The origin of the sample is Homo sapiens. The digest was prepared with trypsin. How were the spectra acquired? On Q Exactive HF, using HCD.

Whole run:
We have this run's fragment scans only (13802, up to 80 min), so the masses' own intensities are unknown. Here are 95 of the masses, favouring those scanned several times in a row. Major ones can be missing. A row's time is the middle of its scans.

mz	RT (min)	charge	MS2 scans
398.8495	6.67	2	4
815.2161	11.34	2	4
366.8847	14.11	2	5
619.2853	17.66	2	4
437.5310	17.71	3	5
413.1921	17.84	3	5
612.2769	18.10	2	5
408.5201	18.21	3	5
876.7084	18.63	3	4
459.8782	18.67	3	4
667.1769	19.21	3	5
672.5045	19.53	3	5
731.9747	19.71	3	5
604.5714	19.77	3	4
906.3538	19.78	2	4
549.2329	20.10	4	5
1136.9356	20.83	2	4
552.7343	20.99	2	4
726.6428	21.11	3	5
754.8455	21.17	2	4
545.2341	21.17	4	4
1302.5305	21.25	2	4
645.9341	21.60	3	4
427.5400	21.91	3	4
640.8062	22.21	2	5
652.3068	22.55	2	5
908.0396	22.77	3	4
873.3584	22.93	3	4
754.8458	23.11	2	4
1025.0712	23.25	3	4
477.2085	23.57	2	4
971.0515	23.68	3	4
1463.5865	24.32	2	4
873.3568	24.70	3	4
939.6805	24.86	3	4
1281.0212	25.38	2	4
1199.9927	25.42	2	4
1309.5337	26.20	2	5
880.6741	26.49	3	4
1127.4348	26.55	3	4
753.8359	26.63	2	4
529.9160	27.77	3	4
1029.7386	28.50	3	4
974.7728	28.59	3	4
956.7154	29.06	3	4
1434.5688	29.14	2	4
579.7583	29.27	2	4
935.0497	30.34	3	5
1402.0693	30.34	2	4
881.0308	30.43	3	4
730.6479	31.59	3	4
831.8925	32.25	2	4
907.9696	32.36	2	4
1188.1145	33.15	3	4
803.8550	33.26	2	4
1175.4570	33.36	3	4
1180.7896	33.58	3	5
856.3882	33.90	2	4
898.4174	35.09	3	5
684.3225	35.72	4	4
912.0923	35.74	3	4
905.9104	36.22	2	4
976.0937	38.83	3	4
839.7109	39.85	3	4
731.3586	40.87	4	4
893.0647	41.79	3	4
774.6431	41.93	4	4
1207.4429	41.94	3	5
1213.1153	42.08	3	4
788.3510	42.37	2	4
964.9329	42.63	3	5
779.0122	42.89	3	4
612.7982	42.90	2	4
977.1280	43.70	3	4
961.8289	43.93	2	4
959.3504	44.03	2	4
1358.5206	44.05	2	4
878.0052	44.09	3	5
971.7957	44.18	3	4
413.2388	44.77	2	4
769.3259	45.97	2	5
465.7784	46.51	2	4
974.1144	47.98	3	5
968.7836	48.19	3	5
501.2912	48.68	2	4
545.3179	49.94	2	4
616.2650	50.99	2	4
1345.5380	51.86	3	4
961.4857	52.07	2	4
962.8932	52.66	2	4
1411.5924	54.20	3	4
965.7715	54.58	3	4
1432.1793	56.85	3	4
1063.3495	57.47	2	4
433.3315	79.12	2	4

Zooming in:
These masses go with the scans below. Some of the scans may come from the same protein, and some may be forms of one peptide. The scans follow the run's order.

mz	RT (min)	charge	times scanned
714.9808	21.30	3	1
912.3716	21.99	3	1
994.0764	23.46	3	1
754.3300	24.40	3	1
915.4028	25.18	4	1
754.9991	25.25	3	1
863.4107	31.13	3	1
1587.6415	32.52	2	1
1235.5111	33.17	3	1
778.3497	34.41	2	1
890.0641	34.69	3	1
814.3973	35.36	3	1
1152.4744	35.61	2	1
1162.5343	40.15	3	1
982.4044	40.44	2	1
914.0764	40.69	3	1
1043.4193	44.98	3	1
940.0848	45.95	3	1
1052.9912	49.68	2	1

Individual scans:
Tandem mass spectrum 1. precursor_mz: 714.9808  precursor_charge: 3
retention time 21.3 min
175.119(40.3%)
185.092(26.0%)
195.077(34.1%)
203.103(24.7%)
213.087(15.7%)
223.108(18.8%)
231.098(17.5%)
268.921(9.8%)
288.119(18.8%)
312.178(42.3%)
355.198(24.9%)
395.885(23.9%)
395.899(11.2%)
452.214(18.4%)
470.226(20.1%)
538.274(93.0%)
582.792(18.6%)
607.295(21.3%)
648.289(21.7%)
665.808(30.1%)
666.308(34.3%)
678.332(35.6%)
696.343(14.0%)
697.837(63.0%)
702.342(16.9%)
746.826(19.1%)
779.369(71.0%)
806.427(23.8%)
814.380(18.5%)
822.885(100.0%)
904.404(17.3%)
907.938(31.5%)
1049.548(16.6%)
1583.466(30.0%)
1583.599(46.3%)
Matched peaks: {"y1+ +R": 175.119, "y2+ +H": 312.178, "y4+ +PE": 538.274, "y7+ +KAS[Phospho]": 904.404, "y12++": 746.826, "b2+ +ET": 231.098, "b3+ +G": 288.119, "y5-H3PO4+": 607.295, "y6-H3PO4+": 678.332, "y7-H3PO4+": 806.427, "y9-H3PO4+": 1049.548, "y10-H3PO4++": 582.792, "y12-H3PO4++": 697.837, "y13-H3PO4++": 779.369, "y14-H3PO4++": 822.885, "y16-H3PO4++": 907.938, "b2-H2O+": 213.087, "b5-H2O+": 470.226, "a2+": 203.103}
Proposed peptide: ETGLSYTEDDKKAS[Phospho]PEHR, good

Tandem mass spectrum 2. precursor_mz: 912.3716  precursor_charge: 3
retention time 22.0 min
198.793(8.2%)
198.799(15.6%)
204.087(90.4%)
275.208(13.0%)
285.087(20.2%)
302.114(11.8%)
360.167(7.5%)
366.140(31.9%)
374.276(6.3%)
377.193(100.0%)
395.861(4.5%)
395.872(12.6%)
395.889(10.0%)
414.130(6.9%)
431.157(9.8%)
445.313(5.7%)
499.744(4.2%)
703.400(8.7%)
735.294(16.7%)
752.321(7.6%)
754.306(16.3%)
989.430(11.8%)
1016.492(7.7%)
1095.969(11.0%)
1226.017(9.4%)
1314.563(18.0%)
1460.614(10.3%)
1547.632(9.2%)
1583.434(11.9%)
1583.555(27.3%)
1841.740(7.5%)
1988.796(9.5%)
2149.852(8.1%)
Matched peaks: {"y2+ +KK": 275.208, "y3+ +V": 374.276, "y4+ +A": 445.313, "y6+ +EE": 703.400, "y17+": 1988.796, "b2+ +WD": 302.114, "b3+ +E": 431.157, "y9-H3PO4+": 1016.492, "y14-H3PO4+": 1547.632, "y18-H3PO4++": 989.430, "y22-H3PO4++": 1226.017}
Proposed peptide: WDEQTSNTKGDDDEES[Phospho]DEEAVKK, good

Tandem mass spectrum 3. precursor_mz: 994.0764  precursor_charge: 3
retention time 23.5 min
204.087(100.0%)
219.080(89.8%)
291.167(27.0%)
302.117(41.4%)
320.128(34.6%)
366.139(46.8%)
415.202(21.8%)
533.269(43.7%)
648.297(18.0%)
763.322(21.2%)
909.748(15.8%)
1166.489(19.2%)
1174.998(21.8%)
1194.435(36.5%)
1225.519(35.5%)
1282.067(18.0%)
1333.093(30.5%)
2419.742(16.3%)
Matched peaks: {"y3+ +GSK": 291.167, "y5+ +NQ": 533.269, "y6+ +D": 648.297, "y7+ +D": 763.322, "b2+ +M[Oxidation]A": 219.080, "b3+ +T": 320.128, "y11-H3PO4+": 1194.435, "y22-H3PO4++": 1174.998, "y23-H3PO4++": 1225.519, "y24-H3PO4++": 1282.067, "b3-H2O+": 302.117, "b4-H2O+": 415.202}
Proposed peptide: M[Oxidation]ATLTSGGEKPNKDLESC[Carbamidomethyl]S[Phospho]DDDNQGSK, tentative; or M[Oxidation]ATLTSGGEKPNKDLES[Phospho]C[Carbamidomethyl]SDDDNQGSK, speculative

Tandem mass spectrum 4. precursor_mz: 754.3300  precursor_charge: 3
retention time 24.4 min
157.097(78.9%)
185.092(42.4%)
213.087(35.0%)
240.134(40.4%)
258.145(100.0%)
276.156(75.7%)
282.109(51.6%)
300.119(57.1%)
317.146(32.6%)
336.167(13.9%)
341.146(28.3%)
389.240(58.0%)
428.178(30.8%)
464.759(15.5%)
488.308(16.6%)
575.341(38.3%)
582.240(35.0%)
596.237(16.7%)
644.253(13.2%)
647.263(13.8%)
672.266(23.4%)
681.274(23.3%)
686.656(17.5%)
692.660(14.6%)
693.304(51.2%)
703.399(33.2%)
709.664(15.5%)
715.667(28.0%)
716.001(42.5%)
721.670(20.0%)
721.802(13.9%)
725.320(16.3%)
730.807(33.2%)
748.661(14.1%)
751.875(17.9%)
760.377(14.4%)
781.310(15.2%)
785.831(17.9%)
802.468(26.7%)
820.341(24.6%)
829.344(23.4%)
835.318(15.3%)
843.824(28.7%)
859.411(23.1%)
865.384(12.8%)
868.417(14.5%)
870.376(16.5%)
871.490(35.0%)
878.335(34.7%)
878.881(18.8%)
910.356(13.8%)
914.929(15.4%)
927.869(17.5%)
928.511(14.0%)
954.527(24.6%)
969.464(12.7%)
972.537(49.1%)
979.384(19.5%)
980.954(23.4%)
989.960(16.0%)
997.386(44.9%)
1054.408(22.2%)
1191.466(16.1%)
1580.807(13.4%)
Matched peaks: {"y2+ +EK": 276.156, "y3+ +I": 389.240, "y4+ +V": 488.308, "y5+ +S": 575.341, "y6+ +Q": 703.399, "y7+ +V": 802.468, "y8+ +S[Phospho]": 969.464, "y19+++": 725.320, "b2+ +SP": 185.092, "b3+ +D": 300.119, "b4+ +Q": 428.178, "b6+ +SE": 644.253, "b7+ +H": 781.310, "b9+ +TD": 997.386, "b10+ +G": 1054.408, "b11+ +H": 1191.466, "b11++": 596.237, "b15++": 843.824, "y2-H2O+": 258.145, "y8-H3PO4+": 871.490, "y9-H3PO4+": 972.537, "y14-H3PO4++": 760.377, "y15-NH3++": 865.384, "y16-H3PO4++": 868.417, "y18-H3PO4++": 989.960, "b3-H2O+": 282.109, "b9-H2O+": 979.384, "b13-H3PO4++": 681.274, "b14-H3PO4++": 730.807, "b15-NH3++": 835.318, "b16-H2O++": 878.335, "b17-H2O++": 927.869, "a2+": 157.097, "prec-H3PO4+++": 721.670, "prec-NH3+++": 748.661, "int(PD)": 213.087, "int(PDQ)": 341.146}
Proposed peptide: SPDQSEHTDGHTS[Phospho]VQSVIEK, firm

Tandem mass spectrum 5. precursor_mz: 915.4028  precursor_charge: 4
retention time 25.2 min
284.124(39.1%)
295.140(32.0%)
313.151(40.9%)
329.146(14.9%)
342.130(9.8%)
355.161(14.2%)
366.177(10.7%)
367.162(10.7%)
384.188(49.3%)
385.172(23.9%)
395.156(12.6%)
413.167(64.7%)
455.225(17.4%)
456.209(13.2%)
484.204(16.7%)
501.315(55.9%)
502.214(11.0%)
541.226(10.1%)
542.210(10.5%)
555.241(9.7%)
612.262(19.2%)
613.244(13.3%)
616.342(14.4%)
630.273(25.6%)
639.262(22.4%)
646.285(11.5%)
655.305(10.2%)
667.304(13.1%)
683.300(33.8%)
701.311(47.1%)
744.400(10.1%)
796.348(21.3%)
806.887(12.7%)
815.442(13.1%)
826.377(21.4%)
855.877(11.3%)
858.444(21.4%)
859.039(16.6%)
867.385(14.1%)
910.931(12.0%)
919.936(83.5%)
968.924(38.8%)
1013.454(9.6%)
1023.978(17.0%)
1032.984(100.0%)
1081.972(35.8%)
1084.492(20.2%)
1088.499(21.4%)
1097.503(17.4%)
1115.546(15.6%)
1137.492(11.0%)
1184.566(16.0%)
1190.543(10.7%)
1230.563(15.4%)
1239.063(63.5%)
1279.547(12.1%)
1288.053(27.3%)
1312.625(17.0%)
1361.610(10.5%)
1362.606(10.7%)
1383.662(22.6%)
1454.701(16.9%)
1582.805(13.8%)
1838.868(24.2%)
Matched peaks: {"y4+": 501.315, "y5+ +D": 616.342, "y6+ +Q": 744.400, "y7+ +N": 858.444, "y9+ +QE": 1115.546, "y15++": 855.877, "y17++ +PE": 968.924, "y17+++": 646.285, "y19++ +PE": 1081.972, "y23++": 1288.053, "y23+++": 859.039, "b3+ +AQE": 329.146, "b6+ +TEA": 630.273, "b7+ +A": 701.311, "b10+ +PSQ": 1013.454, "b11+ +A": 1084.492, "y10-H3PO4+": 1184.566, "y11-H3PO4+": 1312.625, "y12-H3PO4+": 1383.662, "y13-H3PO4+": 1454.701, "y15-H3PO4++": 806.887, "y17-H3PO4+": 1838.868, "y17-H3PO4++": 919.936, "y19-H3PO4++": 1032.984, "y20-H3PO4++": 1097.503, "y20-H2O++": 1137.492, "y22-H3PO4++": 1190.543, "y23-H3PO4++": 1239.063, "y23-NH3++": 1279.547, "b4-NH3+": 413.167, "b5-H2O+": 541.226, "b5-NH3+": 542.210, "b6-H2O+": 612.262, "b6-NH3+": 613.244, "b7-H2O+": 683.300, "b9-H2O+": 867.385, "int(PAD)": 284.124, "int(PSQ-H2O)": 295.140, "int(PSQ)": 313.151, "int(DEP)": 342.130, "int(APAD)": 355.161, "int(APSQ)": 384.188, "int(PESA)": 385.172, "int(PESAA)": 456.209, "int(PADEPE)": 639.262}
Proposed peptide: AQETEAAPSQAPADEPEPESAAAQS[Phospho]QENQDTRPK, firm

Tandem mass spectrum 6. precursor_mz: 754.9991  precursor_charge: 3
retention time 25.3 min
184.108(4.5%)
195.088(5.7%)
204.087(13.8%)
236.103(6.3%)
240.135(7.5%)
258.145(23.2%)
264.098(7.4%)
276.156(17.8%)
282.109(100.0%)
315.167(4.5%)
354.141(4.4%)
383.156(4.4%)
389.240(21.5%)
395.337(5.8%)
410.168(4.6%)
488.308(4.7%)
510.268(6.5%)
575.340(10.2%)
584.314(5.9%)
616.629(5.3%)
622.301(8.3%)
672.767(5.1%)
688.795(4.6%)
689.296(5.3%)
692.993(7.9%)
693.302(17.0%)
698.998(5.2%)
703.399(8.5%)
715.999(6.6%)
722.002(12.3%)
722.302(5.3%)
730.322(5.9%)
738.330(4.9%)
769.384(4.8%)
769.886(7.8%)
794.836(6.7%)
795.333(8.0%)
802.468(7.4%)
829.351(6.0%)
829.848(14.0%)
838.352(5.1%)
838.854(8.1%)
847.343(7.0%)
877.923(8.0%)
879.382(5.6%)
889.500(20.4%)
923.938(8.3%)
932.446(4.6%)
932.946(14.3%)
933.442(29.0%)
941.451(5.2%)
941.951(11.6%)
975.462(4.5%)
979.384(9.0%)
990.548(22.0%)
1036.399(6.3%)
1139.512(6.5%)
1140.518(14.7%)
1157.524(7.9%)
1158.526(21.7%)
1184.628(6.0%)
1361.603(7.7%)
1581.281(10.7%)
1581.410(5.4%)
Matched peaks: {"y2+ +EK": 276.156, "y3+ +I": 389.240, "y4+ +V": 488.308, "y5+ +S": 575.340, "y6+ +Q": 703.399, "y7+ +V": 802.468, "y8+ +S": 889.500, "y9+ +T": 990.548, "y11+ +GH": 1184.628, "y14++ +HTD": 769.384, "y17++ +QSE": 941.451, "y2-H2O+": 258.145, "y17-H2O++": 932.446, "y17-NH3++": 932.946, "b3-H3PO4+": 282.109, "b4-H3PO4+": 410.168, "b9-H3PO4+": 979.384, "b10-H3PO4+": 1036.399, "b15-H3PO4++": 794.836, "b16-H3PO4++": 838.352, "int(GH)": 195.088, "int(SVQ)": 315.167, "int(SEH)": 354.141, "y14++ isotope": 769.886, "b15-H3PO4++ isotope": 795.333, "b16-H3PO4++ isotope": 838.854, "y17-NH3++ isotope": 933.442, "y17++ isotope": 941.951}
Proposed peptide: S[Phospho]PDQSEHTDGHTSVQSVIEK as its M+2 isotope, firm

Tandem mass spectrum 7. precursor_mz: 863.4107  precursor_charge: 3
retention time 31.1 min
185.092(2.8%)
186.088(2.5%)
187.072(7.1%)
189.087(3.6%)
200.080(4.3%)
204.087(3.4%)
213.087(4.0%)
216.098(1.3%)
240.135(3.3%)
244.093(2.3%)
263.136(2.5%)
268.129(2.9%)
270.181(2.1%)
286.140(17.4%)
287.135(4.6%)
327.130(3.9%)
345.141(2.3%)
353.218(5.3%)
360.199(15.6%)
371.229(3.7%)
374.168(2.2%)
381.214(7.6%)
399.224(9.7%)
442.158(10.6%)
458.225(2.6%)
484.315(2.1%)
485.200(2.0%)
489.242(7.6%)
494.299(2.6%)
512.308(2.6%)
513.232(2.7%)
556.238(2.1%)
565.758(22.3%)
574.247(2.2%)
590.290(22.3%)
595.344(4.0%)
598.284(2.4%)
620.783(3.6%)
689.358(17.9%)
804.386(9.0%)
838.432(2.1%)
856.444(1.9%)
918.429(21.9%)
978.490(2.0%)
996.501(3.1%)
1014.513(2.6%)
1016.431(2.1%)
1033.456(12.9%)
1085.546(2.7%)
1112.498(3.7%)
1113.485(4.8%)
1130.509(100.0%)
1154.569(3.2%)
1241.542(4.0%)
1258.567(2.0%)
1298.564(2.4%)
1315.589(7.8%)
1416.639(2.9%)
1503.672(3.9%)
Matched peaks: {"y3+ +GQR": 360.199, "y4+ +E": 489.242, "y5+ +T": 590.290, "y6+ +V": 689.358, "y7+ +D": 804.386, "y8+ +N": 918.429, "y9+ +D": 1033.456, "y10+ +P": 1130.509, "y10++": 565.758, "y11+ +Q": 1258.567, "y12+ +G": 1315.589, "y13+ +T": 1416.639, "y14+ +S": 1503.672, "b2+ +EG": 187.072, "b3+ +V": 286.140, "b4+ +I": 399.224, "b5+ +L": 512.308, "b8+ +TNE": 856.444, "b10+ +SA": 1014.513, "b11+ +A": 1085.546, "y5-NH3++": 287.135, "y9-NH3+": 1016.431, "y10-H2O+": 1112.498, "y10-NH3+": 1113.485, "y11-NH3+": 1241.542, "y11-H2O++": 620.783, "y12-NH3+": 1298.564, "b3-H2O+": 268.129, "b4-H2O+": 381.214, "b5-H2O+": 494.299, "b6-H2O+": 595.344, "b8-H2O+": 838.432, "b10-H2O+": 996.501, "b12-H2O+": 1154.569, "a4+": 371.229, "a5+": 484.315, "int(PD-CO)": 185.092, "int(GQ)": 186.088, "int(ST)": 189.087, "int(PD)": 213.087, "int(TN)": 216.098, "int(NE)": 244.093, "int(GVI)": 270.181, "int(PDN)": 327.130, "int(TNE)": 345.141, "int(STGQ)": 374.168, "int(PDND)": 442.158, "int(LTNE)": 458.225}
Proposed peptide: EGVILTNESAASTGQPDNDVTEGQR, firm

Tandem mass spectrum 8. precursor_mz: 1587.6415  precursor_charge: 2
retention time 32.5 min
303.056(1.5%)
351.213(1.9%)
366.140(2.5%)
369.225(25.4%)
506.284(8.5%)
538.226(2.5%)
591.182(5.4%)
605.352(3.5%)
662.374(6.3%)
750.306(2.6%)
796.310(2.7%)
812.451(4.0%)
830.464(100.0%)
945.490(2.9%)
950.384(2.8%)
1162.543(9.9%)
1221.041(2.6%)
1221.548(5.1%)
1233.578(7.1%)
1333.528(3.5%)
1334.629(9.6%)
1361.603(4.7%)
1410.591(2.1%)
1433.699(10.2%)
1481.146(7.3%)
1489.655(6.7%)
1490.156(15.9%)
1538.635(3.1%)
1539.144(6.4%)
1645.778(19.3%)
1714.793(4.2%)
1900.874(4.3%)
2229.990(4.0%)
Matched peaks: {"y3+ +PPR": 369.225, "y4+ +H": 506.284, "y5+ +V": 605.352, "y6+ +G": 662.374, "y8+ +PA": 830.464, "y9+ +D": 945.490, "y11+ +GC[Carbamidomethyl]": 1162.543, "y12+ +A": 1233.578, "y13+ +T": 1334.629, "y14+ +V": 1433.699, "y16+ +PD": 1645.778, "y3-H2O+": 351.213, "y17-H3PO4+": 1714.793, "y24-H3PO4++": 1221.041, "b6-H3PO4+": 538.226, "b8-H3PO4+": 750.306, "b10-H3PO4+": 950.384, "prec-H3PO4++": 1538.635, "int(PNS[Phospho]PD)": 591.182, "y24-H3PO4++ isotope": 1221.548, "prec-H3PO4++ isotope": 1539.144}
Proposed peptide: AGEPNS[Phospho]PDAEEANS[Phospho]PDVTAGC[Carbamidomethyl]DPAGVHPPR, good

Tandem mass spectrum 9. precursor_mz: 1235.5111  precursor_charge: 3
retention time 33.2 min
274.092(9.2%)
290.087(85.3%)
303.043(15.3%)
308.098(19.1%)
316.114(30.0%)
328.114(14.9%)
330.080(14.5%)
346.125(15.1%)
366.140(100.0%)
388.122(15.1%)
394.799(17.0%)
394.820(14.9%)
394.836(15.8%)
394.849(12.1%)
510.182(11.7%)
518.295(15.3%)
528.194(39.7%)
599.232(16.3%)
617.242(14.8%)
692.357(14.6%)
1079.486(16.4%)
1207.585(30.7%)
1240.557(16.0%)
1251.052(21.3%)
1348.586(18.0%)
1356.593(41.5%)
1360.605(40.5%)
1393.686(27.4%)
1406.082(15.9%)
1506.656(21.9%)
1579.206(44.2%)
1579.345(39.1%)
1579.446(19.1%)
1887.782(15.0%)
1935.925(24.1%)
Matched peaks: {"y5+": 518.295, "y7+ +SS": 692.357, "y10+ +EEE": 1079.486, "y11+ +K": 1207.585, "y13+ +SV": 1393.686, "b3+ +ETD": 346.125, "b6+ +EAA": 617.242, "y25-H3PO4++": 1356.593, "b3-H2O+": 328.114, "b5-H2O+": 528.194, "b6-H2O+": 599.232, "int(DEA)": 316.114}
Proposed peptide: ETDEAAFEPDYNESDSES[Phospho]NVSVKEEESSGNISK as its M+2 isotope, speculative; or ETDEAAFEPDYNESDS[Phospho]ESNVSVKEEESSGNISK as its M+2 isotope, speculative; or ETDEAAFEPDYNES[Phospho]DSESNVSVKEEESSGNISK as its M+2 isotope, speculative

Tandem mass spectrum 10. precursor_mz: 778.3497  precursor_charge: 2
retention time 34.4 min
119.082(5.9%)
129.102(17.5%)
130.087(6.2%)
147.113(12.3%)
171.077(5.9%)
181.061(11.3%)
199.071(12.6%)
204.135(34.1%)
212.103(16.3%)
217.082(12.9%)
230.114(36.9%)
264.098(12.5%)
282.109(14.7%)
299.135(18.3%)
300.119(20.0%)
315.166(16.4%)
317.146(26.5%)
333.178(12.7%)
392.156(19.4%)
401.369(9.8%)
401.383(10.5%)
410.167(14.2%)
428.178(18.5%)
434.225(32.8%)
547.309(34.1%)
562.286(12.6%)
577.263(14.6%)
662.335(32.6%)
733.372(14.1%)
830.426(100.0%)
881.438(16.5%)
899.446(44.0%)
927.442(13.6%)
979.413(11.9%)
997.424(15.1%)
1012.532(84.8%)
Matched peaks: {"y1+ +K": 147.113, "y2+ +G": 204.135, "y3+ +E": 333.178, "y4+ +T": 434.225, "y5+ +L": 547.309, "y6+ +D": 662.335, "y7+ +A": 733.372, "y8+ +P": 830.426, "y9+ +S[Phospho]": 997.424, "b2+ +ES": 217.082, "y1-H2O+": 129.102, "y1-NH3+": 130.087, "y3-H2O+": 315.166, "y9-H3PO4+": 899.446, "y9-H2O+": 979.413, "y10-H3PO4+": 1012.532, "b2-H2O+": 199.071, "b3-H2O+": 300.119, "b4-H2O+": 428.178, "int(TQ-H2O)": 212.103, "int(TQ)": 230.114, "int(STQ-H2O)": 299.135, "int(STQ)": 317.146}
Proposed peptide: ESTQLS[Phospho]PADLTEGK, firm

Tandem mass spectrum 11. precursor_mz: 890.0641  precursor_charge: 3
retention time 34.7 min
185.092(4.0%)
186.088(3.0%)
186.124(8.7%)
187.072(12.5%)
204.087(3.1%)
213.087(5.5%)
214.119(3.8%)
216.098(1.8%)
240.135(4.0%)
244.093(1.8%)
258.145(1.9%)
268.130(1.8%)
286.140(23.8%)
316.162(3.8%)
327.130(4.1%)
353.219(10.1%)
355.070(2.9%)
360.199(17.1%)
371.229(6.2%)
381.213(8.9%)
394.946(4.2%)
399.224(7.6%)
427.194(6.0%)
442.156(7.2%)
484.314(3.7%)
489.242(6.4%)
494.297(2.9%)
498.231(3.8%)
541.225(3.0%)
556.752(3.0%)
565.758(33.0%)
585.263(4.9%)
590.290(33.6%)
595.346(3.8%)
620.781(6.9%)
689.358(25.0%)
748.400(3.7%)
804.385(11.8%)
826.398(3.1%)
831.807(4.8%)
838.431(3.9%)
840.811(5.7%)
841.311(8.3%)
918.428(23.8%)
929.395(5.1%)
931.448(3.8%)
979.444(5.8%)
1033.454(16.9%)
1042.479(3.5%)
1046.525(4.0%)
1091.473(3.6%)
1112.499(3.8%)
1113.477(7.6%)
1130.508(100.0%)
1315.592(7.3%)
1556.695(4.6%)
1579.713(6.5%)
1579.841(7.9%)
Against scan 7, the neutral mass is about 79.96 Da heavier. Shared peaks include scan 7's y5+, y6+, y7+, y8+, y9+, y10+, y10++ and y12+.
Matched peaks: {"y3+ +GQR": 360.199, "y4+ +E": 489.242, "y5+ +T": 590.290, "y6+ +V": 689.358, "y7+ +D": 804.385, "y8+ +N": 918.428, "y9+ +D": 1033.454, "y10+ +P": 1130.508, "y10++": 565.758, "y12+ +GQ": 1315.592, "b2+ +EG": 187.072, "b3+ +V": 286.140, "b4+ +I": 399.224, "y10-H2O+": 1112.499, "y10-NH3+": 1113.477, "y10-H2O++": 556.752, "y11-H2O++": 620.781, "y15-H3PO4+": 1556.695, "b3-H2O+": 268.130, "b4-H2O+": 381.213, "b5-H2O+": 494.297, "b6-H2O+": 595.346, "b8-H2O+": 838.431, "a3+": 258.145, "a4+": 371.229, "int(PD-CO)": 185.092, "int(GQ)": 186.088, "int(PD)": 213.087, "int(TN)": 216.098, "int(NE)": 244.093, "int(PDN)": 327.130, "int(PDND)": 442.156, "int(PDNDV)": 541.225}
Proposed peptide: EGVILTNESAAS[Phospho]TGQPDNDVTEGQR, fair; or EGVILTNESAAST[Phospho]GQPDNDVTEGQR, speculative; or EGVILTNES[Phospho]AASTGQPDNDVTEGQR, speculative

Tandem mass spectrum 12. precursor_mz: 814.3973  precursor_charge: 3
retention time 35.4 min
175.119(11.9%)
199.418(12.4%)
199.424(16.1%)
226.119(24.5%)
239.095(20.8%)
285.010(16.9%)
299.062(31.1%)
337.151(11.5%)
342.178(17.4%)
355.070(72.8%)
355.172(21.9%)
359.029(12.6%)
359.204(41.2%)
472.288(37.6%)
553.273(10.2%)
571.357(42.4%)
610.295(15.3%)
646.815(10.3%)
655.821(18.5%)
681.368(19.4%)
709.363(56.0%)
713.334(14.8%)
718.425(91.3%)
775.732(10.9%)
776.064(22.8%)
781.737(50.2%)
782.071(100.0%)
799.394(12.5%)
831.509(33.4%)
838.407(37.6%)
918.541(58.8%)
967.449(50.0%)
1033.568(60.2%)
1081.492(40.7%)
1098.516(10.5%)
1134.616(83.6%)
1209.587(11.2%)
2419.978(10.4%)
Matched peaks: {"y1+ +R": 175.119, "y3+ +PS": 359.204, "y4+ +L": 472.288, "y5+ +V": 571.357, "y6+ +F": 718.425, "y7+ +L": 831.509, "y8+ +S": 918.541, "y9+ +D": 1033.568, "y10+ +T": 1134.616, "y3-NH3+": 342.178, "b3-H3PO4+": 355.172, "b5-H3PO4+": 553.273, "b6-H3PO4+": 610.295, "b7-H3PO4+": 709.363, "b8-H3PO4+": 838.407, "b9-H3PO4+": 967.449, "b10-H3PO4+": 1081.492, "b11-H3PO4+": 1209.587, "b12-H3PO4++": 655.821, "b13-H3PO4++": 713.334, "prec-H3PO4+++": 781.737, "prec-H3PO4+++ isotope": 782.071}
Proposed peptide: S[Phospho]REPTGVEENKTDSLFVLPSR, good; or SREPT[Phospho]GVEENKTDSLFVLPSR, speculative

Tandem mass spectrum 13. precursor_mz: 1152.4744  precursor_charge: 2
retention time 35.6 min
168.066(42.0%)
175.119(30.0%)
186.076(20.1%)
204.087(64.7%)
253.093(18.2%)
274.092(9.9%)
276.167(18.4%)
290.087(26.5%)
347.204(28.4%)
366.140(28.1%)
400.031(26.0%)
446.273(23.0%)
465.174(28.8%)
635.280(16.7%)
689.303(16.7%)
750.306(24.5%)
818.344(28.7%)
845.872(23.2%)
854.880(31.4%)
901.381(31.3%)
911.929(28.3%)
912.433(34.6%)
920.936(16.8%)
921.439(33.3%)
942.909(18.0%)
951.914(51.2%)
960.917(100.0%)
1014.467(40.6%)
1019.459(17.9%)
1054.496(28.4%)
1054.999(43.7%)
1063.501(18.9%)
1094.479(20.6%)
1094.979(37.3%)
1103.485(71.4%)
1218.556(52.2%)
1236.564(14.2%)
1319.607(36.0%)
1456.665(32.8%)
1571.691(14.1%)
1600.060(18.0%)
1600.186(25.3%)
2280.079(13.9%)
Matched peaks: {"y1+ +R": 175.119, "y2+ +T": 276.167, "y3+ +A": 347.204, "y4+ +V": 446.273, "y5+ +Y[Phospho]": 689.303, "y6+ +E": 818.344, "b6+": 635.280, "b7+ +D": 750.306, "y7-H3PO4+": 901.381, "y8-H3PO4+": 1014.467, "y10-H3PO4+": 1218.556, "y11-H3PO4+": 1319.607, "y12-H3PO4+": 1456.665, "y13-H3PO4+": 1571.691, "y14-H3PO4++": 854.880, "y16-H3PO4++": 960.917, "prec-H3PO4++": 1103.485, "int(DH)": 253.093, "int(DPDH)": 465.174}
Proposed peptide: VADPDHDHTGFLT[Phospho]EY[Phospho]VATR, firm

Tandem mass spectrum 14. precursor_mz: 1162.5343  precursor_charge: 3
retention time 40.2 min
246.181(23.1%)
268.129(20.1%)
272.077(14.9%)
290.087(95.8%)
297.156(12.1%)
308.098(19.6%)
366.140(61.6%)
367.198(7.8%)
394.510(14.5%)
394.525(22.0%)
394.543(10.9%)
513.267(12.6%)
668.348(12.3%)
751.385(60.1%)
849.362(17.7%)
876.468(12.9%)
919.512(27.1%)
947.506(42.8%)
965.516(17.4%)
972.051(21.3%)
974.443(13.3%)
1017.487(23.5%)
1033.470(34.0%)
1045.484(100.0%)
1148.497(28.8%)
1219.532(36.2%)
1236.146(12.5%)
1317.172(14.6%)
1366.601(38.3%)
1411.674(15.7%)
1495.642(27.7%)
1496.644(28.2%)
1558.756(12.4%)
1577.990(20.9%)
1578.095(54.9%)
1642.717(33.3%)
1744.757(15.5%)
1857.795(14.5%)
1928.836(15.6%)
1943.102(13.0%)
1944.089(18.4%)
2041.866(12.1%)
Matched peaks: {"y2+ +KV": 246.181, "y9+": 1033.470, "y10+ +D": 1148.497, "y11+ +A": 1219.532, "y12+ +F": 1366.601, "y13+ +E": 1495.642, "y14+ +F": 1642.717, "y16+ +NT": 1857.795, "y17+ +A": 1928.836, "b3+ +APQ": 297.156, "b7+": 668.348, "b8+ +T[Phospho]": 849.362, "b10+ +PV": 1045.484, "b8-H3PO4+": 751.385, "b10-H3PO4+": 947.506, "b14-H2O+": 1411.674, "a10+": 1017.487, "int(PSTVQ)": 513.267, "y13+ isotope": 1496.644}
Proposed peptide: APQAGSRT[Phospho]PVPSTVQANTFEFADAEEDDEVKV, fair; or APQAGS[Phospho]RTPVPSTVQANTFEFADAEEDDEVKV, speculative

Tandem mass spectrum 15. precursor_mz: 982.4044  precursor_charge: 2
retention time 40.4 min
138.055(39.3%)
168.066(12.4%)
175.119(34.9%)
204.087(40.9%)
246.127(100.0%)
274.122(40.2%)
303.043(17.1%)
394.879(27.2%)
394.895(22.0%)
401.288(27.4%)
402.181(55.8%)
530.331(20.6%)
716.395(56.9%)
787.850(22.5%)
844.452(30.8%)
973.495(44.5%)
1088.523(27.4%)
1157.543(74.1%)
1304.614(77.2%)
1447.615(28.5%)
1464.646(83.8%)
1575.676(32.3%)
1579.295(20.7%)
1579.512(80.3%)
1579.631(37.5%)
Matched peaks: {"y1+ +R": 175.119, "y3+ +LL": 401.288, "y4+ +E": 530.331, "y6+ +GE": 716.395, "y7+ +Q": 844.452, "y8+ +E": 973.495, "y9+ +D": 1088.523, "b2+ +C[Carbamidomethyl]L": 274.122, "b3+ +Q": 402.181, "y10-H3PO4+": 1157.543, "y11-H3PO4+": 1304.614, "y12-H3PO4+": 1464.646, "a2+": 246.127}
Proposed peptide: C[Carbamidomethyl]LQC[Carbamidomethyl]FS[Phospho]DEQGEELLR, firm

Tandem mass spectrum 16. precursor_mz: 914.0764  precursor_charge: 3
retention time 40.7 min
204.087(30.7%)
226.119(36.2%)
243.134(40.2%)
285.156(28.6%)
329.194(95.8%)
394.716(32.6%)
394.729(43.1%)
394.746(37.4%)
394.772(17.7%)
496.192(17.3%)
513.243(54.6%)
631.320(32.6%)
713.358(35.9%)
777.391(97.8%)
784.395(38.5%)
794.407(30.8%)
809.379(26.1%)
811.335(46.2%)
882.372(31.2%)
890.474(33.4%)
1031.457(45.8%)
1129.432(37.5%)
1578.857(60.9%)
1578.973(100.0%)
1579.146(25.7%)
Matched peaks: {"y3+ +PGR": 329.194, "y4+ +S[Phospho]": 496.192, "y7+ +SLD": 811.335, "y8+ +A": 882.372, "y10+ +SC[Carbamidomethyl]": 1129.432, "b2+ +LE": 243.134, "y5-H3PO4+": 513.243, "y7-H3PO4+": 713.358, "y8-H3PO4+": 784.395, "y10-H3PO4+": 1031.457, "b8-NH3+": 794.407, "b9-H2O+": 890.474, "int(PQ)": 226.119, "int(LGN)": 285.156}
Proposed peptide: LELGNLGNPQMSQQTSC[Carbamidomethyl]ASLDS[Phospho]PGR, good

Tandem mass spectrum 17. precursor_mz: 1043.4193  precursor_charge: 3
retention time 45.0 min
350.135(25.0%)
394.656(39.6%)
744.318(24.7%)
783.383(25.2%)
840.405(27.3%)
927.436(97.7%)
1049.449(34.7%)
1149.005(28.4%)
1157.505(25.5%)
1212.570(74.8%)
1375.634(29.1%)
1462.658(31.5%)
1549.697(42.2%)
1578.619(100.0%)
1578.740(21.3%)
Matched peaks: {"y6+": 783.383, "y7+ +G": 840.405, "y8+ +S": 927.436, "y11+ +GLD": 1212.570, "y12+ +Y": 1375.634, "y13+ +S": 1462.658, "y14+ +S": 1549.697, "y22-H3PO4++": 1157.505, "int(SFD)": 350.135}
Proposed peptide: LSFDSS[Phospho]PTSS[Phospho]TDGHSSYGLDSGFC[Carbamidomethyl]TISR, speculative; or LSFDSS[Phospho]PTS[Phospho]STDGHSSYGLDSGFC[Carbamidomethyl]TISR, speculative; or LSFDSS[Phospho]PT[Phospho]SSTDGHSSYGLDSGFC[Carbamidomethyl]TISR, speculative; or LSFDSS[Phospho]PTSST[Phospho]DGHSSYGLDSGFC[Carbamidomethyl]TISR, speculative

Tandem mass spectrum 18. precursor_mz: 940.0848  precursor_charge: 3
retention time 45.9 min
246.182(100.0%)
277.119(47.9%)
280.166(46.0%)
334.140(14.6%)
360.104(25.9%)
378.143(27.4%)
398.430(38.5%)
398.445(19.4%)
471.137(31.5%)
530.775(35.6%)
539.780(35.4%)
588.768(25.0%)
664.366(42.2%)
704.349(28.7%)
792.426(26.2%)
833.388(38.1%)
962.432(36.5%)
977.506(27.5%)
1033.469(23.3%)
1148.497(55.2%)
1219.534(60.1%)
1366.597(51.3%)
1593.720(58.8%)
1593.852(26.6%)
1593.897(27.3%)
Matched peaks: {"y2+ +KV": 246.182, "y6+": 704.349, "y7+ +E": 833.388, "y8+ +E": 962.432, "y9+ +A": 1033.469, "y10+ +D": 1148.497, "y11+ +A": 1219.534, "y12+ +F": 1366.597, "b3+ +T[Phospho]PV": 378.143, "b3-H3PO4+": 280.166, "b7-H3PO4+": 664.366, "b8-H3PO4+": 792.426, "b10-H3PO4+": 977.506, "int(FE)": 277.119, "int(FAD)": 334.140, "int(EDD)": 360.104}
Proposed peptide: T[Phospho]PVPSTVQANTFEFADAEEDDEVKV, firm

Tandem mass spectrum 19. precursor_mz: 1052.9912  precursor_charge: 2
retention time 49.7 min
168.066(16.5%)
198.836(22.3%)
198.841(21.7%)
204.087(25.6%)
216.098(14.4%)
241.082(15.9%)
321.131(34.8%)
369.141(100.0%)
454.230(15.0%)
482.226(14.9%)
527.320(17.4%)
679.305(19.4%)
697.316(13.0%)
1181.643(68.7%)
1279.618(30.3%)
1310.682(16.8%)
Matched peaks: {"y11+": 1279.618, "b2+ +[Gln->pyro-Glu]-QE": 241.082, "b3+ +Q": 369.141, "b4+ +I": 482.226, "b6+ +NT": 697.316, "y5-H3PO4+": 527.320, "y11-H3PO4+": 1181.643, "y12-H3PO4+": 1310.682, "b6-H2O+": 679.305, "a4+": 454.230, "int(NT)": 216.098}
Proposed peptide: [Gln->pyro-Glu]-QEQINTEPLEDTVLS[Phospho]PTK, fair; or [Gln->pyro-Glu]-QEQINTEPLEDTVLSPT[Phospho]K, speculative

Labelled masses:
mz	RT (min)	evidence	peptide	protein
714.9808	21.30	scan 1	ETGLSYTEDDKKAS[Phospho]PEHR	ORC1
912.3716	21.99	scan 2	WDEQTSNTKGDDDEES[Phospho]DEEAVKK	PRPF3
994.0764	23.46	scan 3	M[Oxidation]ATLTSGGEKPNKDLESC[Carbamidomethyl]S[Phospho]DDDNQGSK (site uncertain)	GPATCH4
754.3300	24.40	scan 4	SPDQSEHTDGHTS[Phospho]VQSVIEK	TNIP2
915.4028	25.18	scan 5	AQETEAAPSQAPADEPEPESAAAQS[Phospho]QENQDTRPK	MAGED2
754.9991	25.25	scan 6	S[Phospho]PDQSEHTDGHTSVQSVIEK as its M+2 isotope	TNIP2
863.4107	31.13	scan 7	EGVILTNESAASTGQPDNDVTEGQR	NSUN2
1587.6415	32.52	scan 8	AGEPNS[Phospho]PDAEEANS[Phospho]PDVTAGC[Carbamidomethyl]DPAGVHPPR	NSUN2
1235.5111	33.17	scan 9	ETDEAAFEPDYNESDSES[Phospho]NVSVKEEESSGNISK as its M+2 isotope (site uncertain)	RBBP6
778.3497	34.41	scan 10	ESTQLS[Phospho]PADLTEGK	NSUN2
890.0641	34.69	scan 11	EGVILTNESAAS[Phospho]TGQPDNDVTEGQR (site uncertain)	NSUN2
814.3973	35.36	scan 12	S[Phospho]REPTGVEENKTDSLFVLPSR (site uncertain)	RBBP6
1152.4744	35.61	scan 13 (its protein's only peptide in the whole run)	VADPDHDHTGFLT[Phospho]EY[Phospho]VATR	MAPK1 (rests on one peptide)
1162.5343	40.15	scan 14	APQAGSRT[Phospho]PVPSTVQANTFEFADAEEDDEVKV (site uncertain)	CDC42EP1
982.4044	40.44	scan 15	C[Carbamidomethyl]LQC[Carbamidomethyl]FS[Phospho]DEQGEELLR	TNIP2
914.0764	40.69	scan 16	LELGNLGNPQMSQQTSC[Carbamidomethyl]ASLDS[Phospho]PGR	ORC1
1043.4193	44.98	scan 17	LSFDSS[Phospho]PTSS[Phospho]TDGHSSYGLDSGFC[Carbamidomethyl]TISR (only a guess)	CDC42EP1, if the peptide is right
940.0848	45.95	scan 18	T[Phospho]PVPSTVQANTFEFADAEEDDEVKV	CDC42EP1
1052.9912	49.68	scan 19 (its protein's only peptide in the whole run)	[Gln->pyro-Glu]-QEQINTEPLEDTVLS[Phospho]PTK (site uncertain)	POLR1G (rests on one peptide)

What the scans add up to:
- Scans 1 and 16: 2 peptides of Origin recognition complex subunit 1 (ORC1, Q13415). These scans cover residues 237-261 and 298-315 of its 861 residues.
- Scans 4, 6 and 15: 2 peptides of TNFAIP3-interacting protein 2 (TNIP2, Q8NFZ5). These scans cover residues 186-205 and 408-422 of its 429 residues.
- Scans 7, 8, 10 and 11: 3 peptides of RNA cytosine C(5)-methyltransferase NSUN2 (NSUN2, Q08J23). These scans cover residues 451-464 and 713-767 of its 767 residues.
- Scans 9 and 12: 2 peptides of E3 ubiquitin-protein ligase RBBP6 (RBBP6, Q7Z6E9). These scans cover residues 960-980 and 1631-1663 of its 1792 residues.
- Scans 14 and 18: 2 peptides of Cdc42 effector protein 1 (CDC42EP1, Q00587). These scans cover residues 360-391 of its 391 residues. Scan 17 may belong here too.